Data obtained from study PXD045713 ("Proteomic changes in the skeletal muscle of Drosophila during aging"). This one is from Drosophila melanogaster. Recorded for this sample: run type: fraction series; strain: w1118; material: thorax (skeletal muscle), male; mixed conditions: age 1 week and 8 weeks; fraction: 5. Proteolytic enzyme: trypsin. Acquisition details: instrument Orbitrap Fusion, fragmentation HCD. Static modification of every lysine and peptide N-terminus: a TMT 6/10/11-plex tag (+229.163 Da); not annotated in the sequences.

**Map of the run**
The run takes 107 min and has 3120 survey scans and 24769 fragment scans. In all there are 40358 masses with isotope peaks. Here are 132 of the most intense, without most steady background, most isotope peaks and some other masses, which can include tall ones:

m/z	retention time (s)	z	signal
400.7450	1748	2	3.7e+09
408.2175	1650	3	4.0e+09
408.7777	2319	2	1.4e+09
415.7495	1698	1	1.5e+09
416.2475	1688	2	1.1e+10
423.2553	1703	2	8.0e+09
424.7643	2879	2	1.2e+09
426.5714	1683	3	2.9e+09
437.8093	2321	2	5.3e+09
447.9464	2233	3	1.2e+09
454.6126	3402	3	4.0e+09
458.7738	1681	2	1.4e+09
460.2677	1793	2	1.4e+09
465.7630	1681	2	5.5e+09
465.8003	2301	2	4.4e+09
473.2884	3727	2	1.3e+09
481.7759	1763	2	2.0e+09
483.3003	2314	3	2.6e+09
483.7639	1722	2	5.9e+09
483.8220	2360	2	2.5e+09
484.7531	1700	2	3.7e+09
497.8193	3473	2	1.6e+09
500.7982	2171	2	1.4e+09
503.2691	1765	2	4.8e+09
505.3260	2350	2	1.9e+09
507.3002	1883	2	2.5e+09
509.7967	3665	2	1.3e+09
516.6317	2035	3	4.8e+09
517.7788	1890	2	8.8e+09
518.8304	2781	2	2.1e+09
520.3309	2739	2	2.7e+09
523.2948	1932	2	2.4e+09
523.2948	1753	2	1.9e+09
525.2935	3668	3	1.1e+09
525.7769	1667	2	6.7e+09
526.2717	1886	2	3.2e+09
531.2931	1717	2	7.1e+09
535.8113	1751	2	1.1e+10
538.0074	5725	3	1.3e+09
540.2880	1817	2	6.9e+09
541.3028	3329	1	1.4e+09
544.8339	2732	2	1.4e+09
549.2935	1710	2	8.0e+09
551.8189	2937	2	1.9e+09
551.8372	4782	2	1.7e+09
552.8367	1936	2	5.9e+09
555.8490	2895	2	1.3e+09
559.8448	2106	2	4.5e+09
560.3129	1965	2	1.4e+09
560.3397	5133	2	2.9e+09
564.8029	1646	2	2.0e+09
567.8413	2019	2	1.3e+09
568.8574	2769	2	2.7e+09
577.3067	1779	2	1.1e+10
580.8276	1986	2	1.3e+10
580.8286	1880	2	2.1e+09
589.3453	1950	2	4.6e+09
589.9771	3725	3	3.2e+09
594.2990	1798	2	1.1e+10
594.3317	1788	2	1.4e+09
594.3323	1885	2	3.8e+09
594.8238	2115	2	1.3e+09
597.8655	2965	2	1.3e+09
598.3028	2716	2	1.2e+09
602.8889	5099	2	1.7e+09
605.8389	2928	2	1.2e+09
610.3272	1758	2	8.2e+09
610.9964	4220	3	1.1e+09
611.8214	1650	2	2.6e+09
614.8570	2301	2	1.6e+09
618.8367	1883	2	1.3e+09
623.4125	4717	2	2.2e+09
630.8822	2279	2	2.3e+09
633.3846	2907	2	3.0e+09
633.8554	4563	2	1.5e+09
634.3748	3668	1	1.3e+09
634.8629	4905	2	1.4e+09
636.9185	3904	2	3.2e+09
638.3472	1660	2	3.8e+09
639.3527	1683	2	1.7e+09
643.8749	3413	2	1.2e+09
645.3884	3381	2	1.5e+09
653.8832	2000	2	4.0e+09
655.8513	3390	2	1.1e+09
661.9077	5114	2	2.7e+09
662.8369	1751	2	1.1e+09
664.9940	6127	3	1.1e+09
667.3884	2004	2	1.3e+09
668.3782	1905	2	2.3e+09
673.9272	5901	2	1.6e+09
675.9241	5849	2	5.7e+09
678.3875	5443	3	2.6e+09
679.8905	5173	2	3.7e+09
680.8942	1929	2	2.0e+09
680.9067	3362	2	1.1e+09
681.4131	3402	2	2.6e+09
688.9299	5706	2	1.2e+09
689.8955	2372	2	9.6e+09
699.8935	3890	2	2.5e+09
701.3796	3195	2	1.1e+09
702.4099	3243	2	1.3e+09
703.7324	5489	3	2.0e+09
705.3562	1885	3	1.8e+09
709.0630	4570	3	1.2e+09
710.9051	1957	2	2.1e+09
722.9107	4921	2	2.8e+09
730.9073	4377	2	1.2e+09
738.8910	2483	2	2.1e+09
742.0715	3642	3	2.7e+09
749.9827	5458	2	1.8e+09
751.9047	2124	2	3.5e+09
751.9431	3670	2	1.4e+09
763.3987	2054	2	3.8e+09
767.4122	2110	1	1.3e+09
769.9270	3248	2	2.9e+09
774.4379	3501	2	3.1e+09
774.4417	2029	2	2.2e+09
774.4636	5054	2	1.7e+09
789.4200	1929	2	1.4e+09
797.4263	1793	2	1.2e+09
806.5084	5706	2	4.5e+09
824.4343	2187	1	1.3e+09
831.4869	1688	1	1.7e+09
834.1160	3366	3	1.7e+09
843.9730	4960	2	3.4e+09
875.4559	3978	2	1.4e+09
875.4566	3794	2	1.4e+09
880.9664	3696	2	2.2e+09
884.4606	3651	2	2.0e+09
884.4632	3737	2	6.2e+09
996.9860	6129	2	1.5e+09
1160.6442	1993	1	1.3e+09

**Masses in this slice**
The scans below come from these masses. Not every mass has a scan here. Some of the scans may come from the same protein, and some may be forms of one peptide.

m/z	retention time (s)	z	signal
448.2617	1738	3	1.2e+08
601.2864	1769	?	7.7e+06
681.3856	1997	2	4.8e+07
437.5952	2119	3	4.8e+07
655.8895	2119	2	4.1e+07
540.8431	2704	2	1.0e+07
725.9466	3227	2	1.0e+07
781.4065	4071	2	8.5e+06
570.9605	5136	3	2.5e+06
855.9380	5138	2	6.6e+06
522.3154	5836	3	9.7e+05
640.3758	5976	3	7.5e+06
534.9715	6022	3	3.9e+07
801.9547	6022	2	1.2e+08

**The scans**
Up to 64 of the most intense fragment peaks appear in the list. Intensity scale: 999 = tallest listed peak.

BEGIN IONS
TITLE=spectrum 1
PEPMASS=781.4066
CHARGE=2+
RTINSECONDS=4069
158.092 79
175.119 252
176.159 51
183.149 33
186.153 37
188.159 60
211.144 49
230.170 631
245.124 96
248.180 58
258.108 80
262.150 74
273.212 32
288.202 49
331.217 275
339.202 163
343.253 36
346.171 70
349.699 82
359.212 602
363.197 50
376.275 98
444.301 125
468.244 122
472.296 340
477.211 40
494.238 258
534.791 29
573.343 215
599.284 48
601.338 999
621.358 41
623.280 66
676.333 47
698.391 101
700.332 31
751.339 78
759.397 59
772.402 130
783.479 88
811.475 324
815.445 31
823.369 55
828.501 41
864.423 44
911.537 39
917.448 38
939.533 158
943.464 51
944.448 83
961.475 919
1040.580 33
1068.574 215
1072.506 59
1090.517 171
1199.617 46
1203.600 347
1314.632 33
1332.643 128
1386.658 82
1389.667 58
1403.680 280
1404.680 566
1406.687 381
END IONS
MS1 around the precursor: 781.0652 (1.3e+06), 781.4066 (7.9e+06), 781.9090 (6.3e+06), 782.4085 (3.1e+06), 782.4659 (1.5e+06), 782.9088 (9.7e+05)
Annotation: y1 +R at 175.119, y2 +S at 262.150, y3 +T at 363.197, y4 +M at 494.238, y5 +E at 623.280, y6 +Q at 751.339, y7 +L at 864.423, y8 +P at 961.475, y9 +E at 1090.517, y10 +L at 1203.600, b1 +E at 359.212, b2 +L at 472.296, b3 +E at 601.338, b4 +P at 698.391, b5 +L at 811.475, b6 +Q at 939.533, b7 +E at 1068.574, b8 +M at 1199.617, y1-17 at 158.092, y2-17 at 245.124, y3-17 at 346.171, y4-17 at 477.211, y8-18 at 943.464, y8-17 at 944.448, y9-18 at 1072.506, a1 at 331.217, a2 at 444.301, a3 at 573.343, a5 at 783.479, a6 at 911.537, a7 at 1040.580, precursor-18^2+ at 772.402, int PL-28 at 183.149, int PL at 211.144, int QE at 258.108, int PLQ at 339.202, int EPLQ at 468.244, int PLQEM at 599.284, int PLQEMT at 700.332, intact tag at 230.170
Interpretation: ELEPLQEMTSR
Certainty: almost certain, 99%
Protein: MOB kinase activator-like 3 (Mob3, Q9VL13)

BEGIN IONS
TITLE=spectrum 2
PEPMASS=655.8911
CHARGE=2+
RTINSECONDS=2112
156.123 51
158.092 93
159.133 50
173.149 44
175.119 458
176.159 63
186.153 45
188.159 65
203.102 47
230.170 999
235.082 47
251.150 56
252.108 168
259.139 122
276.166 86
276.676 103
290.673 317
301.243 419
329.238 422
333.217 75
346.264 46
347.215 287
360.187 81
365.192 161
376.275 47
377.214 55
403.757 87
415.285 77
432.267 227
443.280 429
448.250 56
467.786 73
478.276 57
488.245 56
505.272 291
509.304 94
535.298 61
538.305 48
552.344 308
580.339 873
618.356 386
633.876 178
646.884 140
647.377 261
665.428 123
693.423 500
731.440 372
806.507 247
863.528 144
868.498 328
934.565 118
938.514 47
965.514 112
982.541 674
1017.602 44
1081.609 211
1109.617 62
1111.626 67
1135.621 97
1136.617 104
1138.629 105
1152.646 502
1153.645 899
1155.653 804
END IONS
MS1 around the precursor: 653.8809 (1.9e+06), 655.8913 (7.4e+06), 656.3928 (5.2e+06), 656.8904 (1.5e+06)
Annotation: y1 +R at 175.119, y2 +T at 276.166, y3 +T at 377.214, y4 +A at 448.250, y5 +G at 505.272, y6 +I at 618.356, y7 +L at 731.440, y8 +H at 868.498, y9 +N at 982.541, b1 +V at 329.238, b2 +N at 443.280, b3 +H at 580.339, b4 +L at 693.423, b5 +I at 806.507, b5^2+ at 403.757, b6 +G at 863.528, b6^2+ at 432.267, b7 +A at 934.565, b7^2+ at 467.786, y1-17 at 158.092, y2-17 at 259.139, y3-17 at 360.187, y5-17 at 488.245, y9-17 at 965.514, b8-18 at 1017.602, b8-18^2+ at 509.304, a1 at 301.243, a2 at 415.285, a3 at 552.344, a4 at 665.428, precursor-18^2+ at 646.884, precursor-17^2+ at 647.377, int TT at 203.102, int HL at 251.150, int NH at 252.108, int NHL at 365.192, int NHLI at 478.276, intact tag at 230.170
Interpretation: VNHLIGATTR
Certainty: almost certain, 99%
Protein: GEO09635p1 (Dmel\CG13315, Q9VSU3)

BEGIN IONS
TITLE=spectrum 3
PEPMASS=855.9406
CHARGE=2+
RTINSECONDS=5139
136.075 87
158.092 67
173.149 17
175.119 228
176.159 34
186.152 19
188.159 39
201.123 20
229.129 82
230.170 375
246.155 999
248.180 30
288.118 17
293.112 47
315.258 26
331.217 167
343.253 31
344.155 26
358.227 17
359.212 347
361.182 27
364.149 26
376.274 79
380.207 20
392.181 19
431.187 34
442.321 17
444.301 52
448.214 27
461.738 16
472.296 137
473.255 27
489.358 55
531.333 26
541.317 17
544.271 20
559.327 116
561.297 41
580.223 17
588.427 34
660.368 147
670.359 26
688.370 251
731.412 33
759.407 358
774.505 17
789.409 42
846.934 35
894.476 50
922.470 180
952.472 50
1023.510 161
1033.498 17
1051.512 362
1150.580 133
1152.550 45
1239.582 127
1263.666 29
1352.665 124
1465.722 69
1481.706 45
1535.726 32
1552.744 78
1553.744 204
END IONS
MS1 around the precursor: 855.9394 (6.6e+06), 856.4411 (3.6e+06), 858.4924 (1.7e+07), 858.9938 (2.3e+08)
Annotation: y1 +R at 175.119, y2 +A at 246.155, y3 +D at 361.182, y4 +S at 448.214, y5 +L at 561.297, y6 +V at 660.368, y7 +E at 789.409, y8 +Y at 952.472, y9 +A at 1023.510, y10 +E at 1152.550, y11 +S at 1239.582, y12 +L at 1352.665, b1 +E at 359.212, b2 +L at 472.296, b3 +S at 559.327, b4 +E at 688.370, b5 +A at 759.407, b6 +Y at 922.470, b7 +E at 1051.512, b8 +V at 1150.580, b9 +L at 1263.666, b11 +SD at 1465.722, y1-17 at 158.092, y2-17 at 229.129, y3-17 at 344.155, y4-17 at 431.187, y5-17 at 544.271, b3-18 at 541.317, b4-18 at 670.359, b7-18 at 1033.498, a1 at 331.217, a2 at 444.301, a3 at 531.333, a5 at 731.412, a6 at 894.476, precursor-18^2+ at 846.934, int LS at 201.123, int SEA at 288.118, int YE at 293.112, int EAY at 364.149, int YEV at 392.181, imm Y at 136.075, intact tag at 230.170
Interpretation: ELSEAYEVLSDAR
Certainty: almost certain, 99%
Protein: Mrj, isoform E (mrj, A8DYF7)

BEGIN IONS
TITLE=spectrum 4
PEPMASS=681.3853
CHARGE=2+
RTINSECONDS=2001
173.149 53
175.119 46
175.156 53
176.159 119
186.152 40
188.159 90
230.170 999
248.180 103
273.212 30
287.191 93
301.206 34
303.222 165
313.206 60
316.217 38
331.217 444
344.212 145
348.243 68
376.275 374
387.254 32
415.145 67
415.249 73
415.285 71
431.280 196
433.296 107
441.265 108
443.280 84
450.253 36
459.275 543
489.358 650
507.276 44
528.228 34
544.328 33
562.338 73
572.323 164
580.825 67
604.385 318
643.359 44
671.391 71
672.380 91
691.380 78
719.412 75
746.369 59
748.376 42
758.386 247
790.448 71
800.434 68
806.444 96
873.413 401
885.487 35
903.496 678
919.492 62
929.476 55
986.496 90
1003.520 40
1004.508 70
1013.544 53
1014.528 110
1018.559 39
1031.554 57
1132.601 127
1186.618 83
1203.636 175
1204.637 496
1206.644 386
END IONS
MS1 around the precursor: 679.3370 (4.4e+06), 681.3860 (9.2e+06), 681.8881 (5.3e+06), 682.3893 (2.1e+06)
Annotation: y1 +K at 376.275, y2 +L at 489.358, y3 +D at 604.385, y4 +D at 719.412, y5 +S at 806.444, y6 +P at 903.496, y7 +Q at 1031.554, b1 +T at 331.217, b2 +Q at 459.275, b4 +PS at 643.359, b5 +D at 758.386, b6 +D at 873.413, b7 +L at 986.496, y6-18 at 885.487, y7-18 at 1013.544, y7-17 at 1014.528, y7-18^2+ at 507.276, b2-18 at 441.265, a1 at 303.222, a2 at 431.280, precursor-18^2+ at 672.380, int PSDD at 415.145, int PSDDL at 528.228, intact tag at 230.170
Interpretation: TQPSDDLK
Certainty: almost certain, 99%
Protein: Superoxide dismutase [Mn], mitochondrial (Sod2, Q00637)

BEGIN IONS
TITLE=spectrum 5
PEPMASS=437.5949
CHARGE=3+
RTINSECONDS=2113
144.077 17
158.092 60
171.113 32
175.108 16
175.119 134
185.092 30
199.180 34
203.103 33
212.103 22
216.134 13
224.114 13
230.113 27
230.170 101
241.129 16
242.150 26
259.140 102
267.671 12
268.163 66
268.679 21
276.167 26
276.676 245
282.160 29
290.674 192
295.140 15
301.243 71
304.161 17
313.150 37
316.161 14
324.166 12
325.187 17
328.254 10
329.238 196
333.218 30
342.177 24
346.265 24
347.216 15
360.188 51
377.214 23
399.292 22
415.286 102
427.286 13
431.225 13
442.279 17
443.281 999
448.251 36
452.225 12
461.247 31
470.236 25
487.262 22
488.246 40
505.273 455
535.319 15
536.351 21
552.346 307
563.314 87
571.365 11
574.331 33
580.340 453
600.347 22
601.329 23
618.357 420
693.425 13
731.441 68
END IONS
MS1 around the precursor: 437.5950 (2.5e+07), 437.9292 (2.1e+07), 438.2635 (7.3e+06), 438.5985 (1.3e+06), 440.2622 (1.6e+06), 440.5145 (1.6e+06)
The same neutral mass as scan 2, in a different charge state and at about the same time. Recurring here: scan 2's b4, y1, y2, y3, y4, y5, y6 and y7.
Annotation: y1 +R at 175.119, y2 +T at 276.167, y3 +T at 377.214, y4 +A at 448.251, y5 +G at 505.273, y6 +I at 618.357, y7 +L at 731.441, b1 +V at 329.238, b2 +N at 443.281, b3 +H at 580.340, b3^2+ at 290.674, b4 +L at 693.425, b4^2+ at 347.216, y1-17 at 158.092, y2-17 at 259.140, y3-17 at 360.188, y4-17 at 431.225, y5-18 at 487.262, y5-17 at 488.246, y6-18 at 600.347, y6-17 at 601.329, b3-17 at 563.314, b3-17^2+ at 282.160, a1 at 301.243, a2 at 415.286, a3 at 552.346, int IG at 171.113, int TT-28 at 175.108, int TT-18 at 185.092, int TT at 203.103, int GAT-18 at 212.103, int GAT at 230.113, int IGA at 242.150, intact tag at 230.170
Interpretation: VNHLIGATTR
Certainty: almost certain, 99%
Protein: GEO09635p1 (Dmel\CG13315, Q9VSU3)

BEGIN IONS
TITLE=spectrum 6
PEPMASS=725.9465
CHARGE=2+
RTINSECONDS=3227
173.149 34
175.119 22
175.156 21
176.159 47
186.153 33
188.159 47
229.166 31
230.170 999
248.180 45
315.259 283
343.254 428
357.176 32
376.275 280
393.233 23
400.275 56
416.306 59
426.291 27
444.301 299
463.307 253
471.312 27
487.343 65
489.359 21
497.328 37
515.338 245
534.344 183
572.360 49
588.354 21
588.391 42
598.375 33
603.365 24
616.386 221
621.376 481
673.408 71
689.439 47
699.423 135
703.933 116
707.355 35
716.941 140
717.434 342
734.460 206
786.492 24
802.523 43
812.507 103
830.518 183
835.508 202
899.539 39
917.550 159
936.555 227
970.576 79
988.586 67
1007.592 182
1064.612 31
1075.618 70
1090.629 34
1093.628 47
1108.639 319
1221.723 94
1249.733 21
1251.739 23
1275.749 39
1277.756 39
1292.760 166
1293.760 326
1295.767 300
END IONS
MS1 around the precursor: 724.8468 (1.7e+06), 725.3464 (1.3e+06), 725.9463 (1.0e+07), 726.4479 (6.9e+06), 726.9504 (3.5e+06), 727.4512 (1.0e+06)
Annotation: y1 +K at 376.275, y2 +S at 463.307, y3 +A at 534.344, y4 +S at 621.376, y5 +I at 734.460, y6 +T at 835.508, y7 +T at 936.555, y8 +A at 1007.592, y9 +T at 1108.639, b1 +L at 343.254, b2 +T at 444.301, b3 +A at 515.338, b4 +T at 616.386, b5 +T at 717.434, b6 +I at 830.518, b7 +S at 917.550, b8 +A at 988.586, b9 +S at 1075.618, y4-18 at 603.365, y9-18 at 1090.629, b2-18 at 426.291, b3-18 at 497.328, b4-18 at 598.375, b5-18 at 699.423, b6-18 at 812.507, b7-18 at 899.539, b8-18 at 970.576, a1 at 315.259, a2 at 416.306, a3 at 487.343, a4 at 588.391, a5 at 689.439, a6 at 802.523, precursor-18^2+ at 716.941, intact tag at 230.170
Interpretation: LTATTISASK
Certainty: almost certain, 99%
Protein: MAP/microtubule affinity-regulating kinase 3 (par-1, E1JGN0)

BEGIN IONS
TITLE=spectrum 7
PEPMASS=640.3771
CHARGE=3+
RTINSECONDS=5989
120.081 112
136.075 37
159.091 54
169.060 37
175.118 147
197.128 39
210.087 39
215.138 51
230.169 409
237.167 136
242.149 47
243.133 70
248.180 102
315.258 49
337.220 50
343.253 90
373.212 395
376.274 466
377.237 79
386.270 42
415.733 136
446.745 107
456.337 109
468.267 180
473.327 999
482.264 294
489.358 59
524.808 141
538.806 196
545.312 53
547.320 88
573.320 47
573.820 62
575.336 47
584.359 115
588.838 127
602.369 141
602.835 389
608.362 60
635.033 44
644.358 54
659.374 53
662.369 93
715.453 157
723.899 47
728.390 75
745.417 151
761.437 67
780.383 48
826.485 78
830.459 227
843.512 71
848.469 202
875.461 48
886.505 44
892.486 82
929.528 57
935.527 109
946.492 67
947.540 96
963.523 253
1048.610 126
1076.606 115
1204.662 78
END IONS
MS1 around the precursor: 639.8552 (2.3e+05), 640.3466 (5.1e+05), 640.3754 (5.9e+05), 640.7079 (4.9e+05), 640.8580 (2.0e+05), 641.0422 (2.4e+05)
Annotation: y1 +K at 376.274, y2 +P at 473.327, y2^2+ at 237.167, y3 +E at 602.369, y4 +L at 715.453, y5 +Q at 843.512, b1 +R at 386.270, b4 +PFD at 745.417, b4^2+ at 373.212, b5 +F at 892.486, b5^2+ at 446.745, b6 +A at 963.523, b6^2+ at 482.264, b7 +I at 1076.606, b7^2+ at 538.806, b8 +Q at 1204.662, b8^2+ at 602.835, b9^2+ +L at 659.374, b10^2+ +E at 723.899, y3-18 at 584.359, y5-17 at 826.485, b4-17 at 728.390, b5-17 at 875.461, b6-17 at 946.492, a6 at 935.527, a7 at 1048.610, int LE-28 at 215.138, int IQ at 242.149, int LE at 243.133, imm F at 120.081, intact tag at 230.169
Interpretation: RPFDFAIQLEPK
Certainty: almost certain, 99%
Protein: Large ribosomal subunit protein mL44 (mRpL44, Q7K141)

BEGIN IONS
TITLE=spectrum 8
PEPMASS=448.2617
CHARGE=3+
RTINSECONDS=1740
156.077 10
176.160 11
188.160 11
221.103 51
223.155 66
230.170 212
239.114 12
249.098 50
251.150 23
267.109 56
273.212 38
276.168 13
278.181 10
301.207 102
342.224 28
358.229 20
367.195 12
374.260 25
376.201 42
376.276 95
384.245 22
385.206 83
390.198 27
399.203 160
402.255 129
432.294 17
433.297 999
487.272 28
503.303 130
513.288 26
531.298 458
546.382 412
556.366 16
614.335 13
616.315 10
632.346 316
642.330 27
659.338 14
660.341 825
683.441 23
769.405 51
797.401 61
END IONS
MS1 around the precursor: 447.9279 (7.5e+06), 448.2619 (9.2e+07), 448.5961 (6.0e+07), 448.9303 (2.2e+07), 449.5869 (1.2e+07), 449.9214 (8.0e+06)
Annotation: y1 +K at 376.276, y2 +G at 433.297, y3 +I at 546.382, y4 +H at 683.441, y4^2+ at 342.224, b1 +A at 301.207, b2 +T at 402.255, b3 +E at 531.298, b4 +E at 660.341, b5 +H at 797.401, b5^2+ at 399.203, b2-18 at 384.245, b3-18 at 513.288, b4-18 at 642.330, b5-18^2+ at 390.198, a1 at 273.212, a2 at 374.260, a3 at 503.303, a4 at 632.346, a5 at 769.405, int HI-28 at 223.155, int EH-28 at 239.114, int EH-18 at 249.098, int HI at 251.150, int EH at 267.109, intact tag at 230.170
Interpretation: ATEEHIGK
Certainty: almost certain, 99%
Protein: MAP/microtubule affinity-regulating kinase 3 (par-1, E1JGN0)

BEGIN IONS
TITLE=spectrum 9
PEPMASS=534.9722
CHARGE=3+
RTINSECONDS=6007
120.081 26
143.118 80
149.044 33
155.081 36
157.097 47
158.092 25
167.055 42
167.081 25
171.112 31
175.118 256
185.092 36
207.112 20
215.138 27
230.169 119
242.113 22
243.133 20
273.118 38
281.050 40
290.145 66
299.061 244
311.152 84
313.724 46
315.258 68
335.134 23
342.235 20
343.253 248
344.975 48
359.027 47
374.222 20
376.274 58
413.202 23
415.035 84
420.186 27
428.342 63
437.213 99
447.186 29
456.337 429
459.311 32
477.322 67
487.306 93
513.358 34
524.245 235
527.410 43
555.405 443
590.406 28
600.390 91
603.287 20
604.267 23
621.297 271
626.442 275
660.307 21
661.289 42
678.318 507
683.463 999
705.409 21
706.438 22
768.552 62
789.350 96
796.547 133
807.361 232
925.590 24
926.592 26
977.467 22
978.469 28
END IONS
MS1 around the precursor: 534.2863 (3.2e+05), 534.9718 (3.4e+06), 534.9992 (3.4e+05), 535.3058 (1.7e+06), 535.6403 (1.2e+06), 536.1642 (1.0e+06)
Annotation: y1 +R at 175.118, y2 +D at 290.145, y3 +F at 437.213, y4 +S at 524.245, y5 +P at 621.297, y5^2+ at 311.152, y6 +G at 678.318, y7 +E at 807.361, y9 +GL at 977.467, b1 +L at 343.253, b2 +I at 456.337, b3 +V at 555.405, b4 +A at 626.442, b5 +G at 683.463, b6 +L at 796.547, b7 +E at 925.590, y1-17 at 158.092, y2-17 at 273.118, y3-17 at 420.186, y5-18 at 603.287, y5-17 at 604.267, y6-18 at 660.307, y6-17 at 661.289, y7-18 at 789.350, a1 at 315.258, a2 at 428.342, a3 at 527.410, a6 at 768.552, int VA-28 at 143.118, int GP at 155.081, int PS-28 at 157.097, int PS-18 at 167.081, int VA at 171.112, int PS at 185.092, int LE-28 at 215.138, int GPS at 242.113, int LE at 243.133, int PSFD at 447.186, imm F at 120.081, intact tag at 230.169, b7 isotope at 926.592
Interpretation: LIVAGLEGPSFDR
Certainty: almost certain, 99%
Protein: TA01584p (CG31205, A9UNE3)

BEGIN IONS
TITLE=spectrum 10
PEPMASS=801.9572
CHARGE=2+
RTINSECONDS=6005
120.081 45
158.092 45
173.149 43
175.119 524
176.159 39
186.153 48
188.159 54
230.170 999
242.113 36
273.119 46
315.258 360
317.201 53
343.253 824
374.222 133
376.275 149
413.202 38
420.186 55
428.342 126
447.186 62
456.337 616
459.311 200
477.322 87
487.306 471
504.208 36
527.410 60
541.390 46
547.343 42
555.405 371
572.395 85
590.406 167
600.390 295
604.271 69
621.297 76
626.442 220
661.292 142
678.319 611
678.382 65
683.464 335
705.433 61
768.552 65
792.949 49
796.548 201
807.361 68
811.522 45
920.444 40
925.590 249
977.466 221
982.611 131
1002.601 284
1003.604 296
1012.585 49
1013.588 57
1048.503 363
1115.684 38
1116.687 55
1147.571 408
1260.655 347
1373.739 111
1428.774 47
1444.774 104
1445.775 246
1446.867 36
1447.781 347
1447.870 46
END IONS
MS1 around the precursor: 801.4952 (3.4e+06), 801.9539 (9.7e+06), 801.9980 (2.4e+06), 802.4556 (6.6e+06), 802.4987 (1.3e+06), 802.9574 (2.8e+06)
Same neutral mass as scan 9, at another charge and at about the same time. The peaks in common include scan 9's b5, b6, b7, y1, y5, y6, y7 and y9.
Annotation: y1 +R at 175.119, y5 at 621.297, y6 +G at 678.319, y7 +E at 807.361, y8 +L at 920.444, y9 +G at 977.466, y10 +A at 1048.503, y11 +V at 1147.571, y12 +I at 1260.655, b1 +L at 343.253, b2 +I at 456.337, b3 +V at 555.405, b4 +A at 626.442, b5 +G at 683.464, b6 +L at 796.548, b7 +E at 925.590, b8 +G at 982.611, y1-17 at 158.092, y2-17 at 273.119, y3-17 at 420.186, y5-17 at 604.271, y6-17 at 661.292, a1 at 315.258, a2 at 428.342, a3 at 527.410, a6 at 768.552, precursor-18^2+ at 792.949, int GPS at 242.113, int PSFD at 447.186, imm F at 120.081, intact tag at 230.170
Interpretation: LIVAGLEGPSFDR
Certainty: almost certain, 99%
Protein: TA01584p (CG31205, A9UNE3)

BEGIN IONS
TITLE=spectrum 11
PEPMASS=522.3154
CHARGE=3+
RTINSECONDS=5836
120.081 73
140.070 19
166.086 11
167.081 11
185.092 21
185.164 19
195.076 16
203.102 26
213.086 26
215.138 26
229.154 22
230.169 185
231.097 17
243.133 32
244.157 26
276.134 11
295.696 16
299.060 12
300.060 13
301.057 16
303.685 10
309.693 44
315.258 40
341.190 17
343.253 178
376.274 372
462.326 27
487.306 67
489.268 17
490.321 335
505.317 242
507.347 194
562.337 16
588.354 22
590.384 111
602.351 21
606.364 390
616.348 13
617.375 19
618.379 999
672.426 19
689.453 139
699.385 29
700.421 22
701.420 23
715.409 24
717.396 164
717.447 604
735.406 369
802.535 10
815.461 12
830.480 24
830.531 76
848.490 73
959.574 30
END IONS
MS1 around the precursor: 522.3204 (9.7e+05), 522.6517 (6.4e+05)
Annotation: y1 +K at 376.274, y2 +E at 505.317, y3 +T at 606.364, y3^2+ at 303.685, y4 +E at 735.406, y5 +I at 848.490, b1 +L at 343.253, b2 +F at 490.321, b3 +Q at 618.379, b4 +V at 717.447, b5 +I at 830.531, b6 +E at 959.574, y2-18 at 487.306, y2-18^2+ at 244.157, y3-18 at 588.354, y4-18 at 717.396, y5-18 at 830.480, b4-17 at 700.421, a1 at 315.258, a2 at 462.326, a3 at 590.384, a4 at 689.453, a5 at 802.535, int ET-28 at 203.102, int ET-18 at 213.086, int IE-28 at 215.138, int ET at 231.097, int IE at 243.133, int FQ at 276.134, imm F at 120.081, intact tag at 230.169
Interpretation: LFQVIETEK
Certainty: almost certain, 99%
Protein: MAP/microtubule affinity-regulating kinase 3 (par-1, E1JGN0)

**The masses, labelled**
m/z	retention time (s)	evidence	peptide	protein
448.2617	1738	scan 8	ATEEHIGK	par-1
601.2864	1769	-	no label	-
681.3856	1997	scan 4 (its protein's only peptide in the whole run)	TQPSDDLK	Sod2 (rests on one peptide)
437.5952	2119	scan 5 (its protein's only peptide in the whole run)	VNHLIGATTR	GEO09635p1 (Q9VSU3) (rests on one peptide)
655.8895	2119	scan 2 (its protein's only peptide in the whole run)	VNHLIGATTR	GEO09635p1 (Q9VSU3) (rests on one peptide)
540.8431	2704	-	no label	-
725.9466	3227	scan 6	LTATTISASK	par-1
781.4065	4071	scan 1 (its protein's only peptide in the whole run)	ELEPLQEMTSR	Mob3 (rests on one peptide)
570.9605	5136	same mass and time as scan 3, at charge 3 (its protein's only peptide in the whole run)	ELSEAYEVLSDAR	mrj (rests on one peptide)
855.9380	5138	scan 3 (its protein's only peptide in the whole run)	ELSEAYEVLSDAR	mrj (rests on one peptide)
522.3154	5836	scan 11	LFQVIETEK	par-1
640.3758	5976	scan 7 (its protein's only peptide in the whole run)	RPFDFAIQLEPK	mRpL44 (rests on one peptide)
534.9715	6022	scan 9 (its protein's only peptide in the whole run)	LIVAGLEGPSFDR	TA01584p (A9UNE3) (rests on one peptide)
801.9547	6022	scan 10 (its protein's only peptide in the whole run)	LIVAGLEGPSFDR	TA01584p (A9UNE3) (rests on one peptide)

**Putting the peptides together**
- Scans 6, 8 and 11: 3 peptides of MAP/microtubule affinity-regulating kinase 3 (par-1, E1JGN0). These scans cover residues 334-343, 473-480 and 543-551 of its 1141 residues.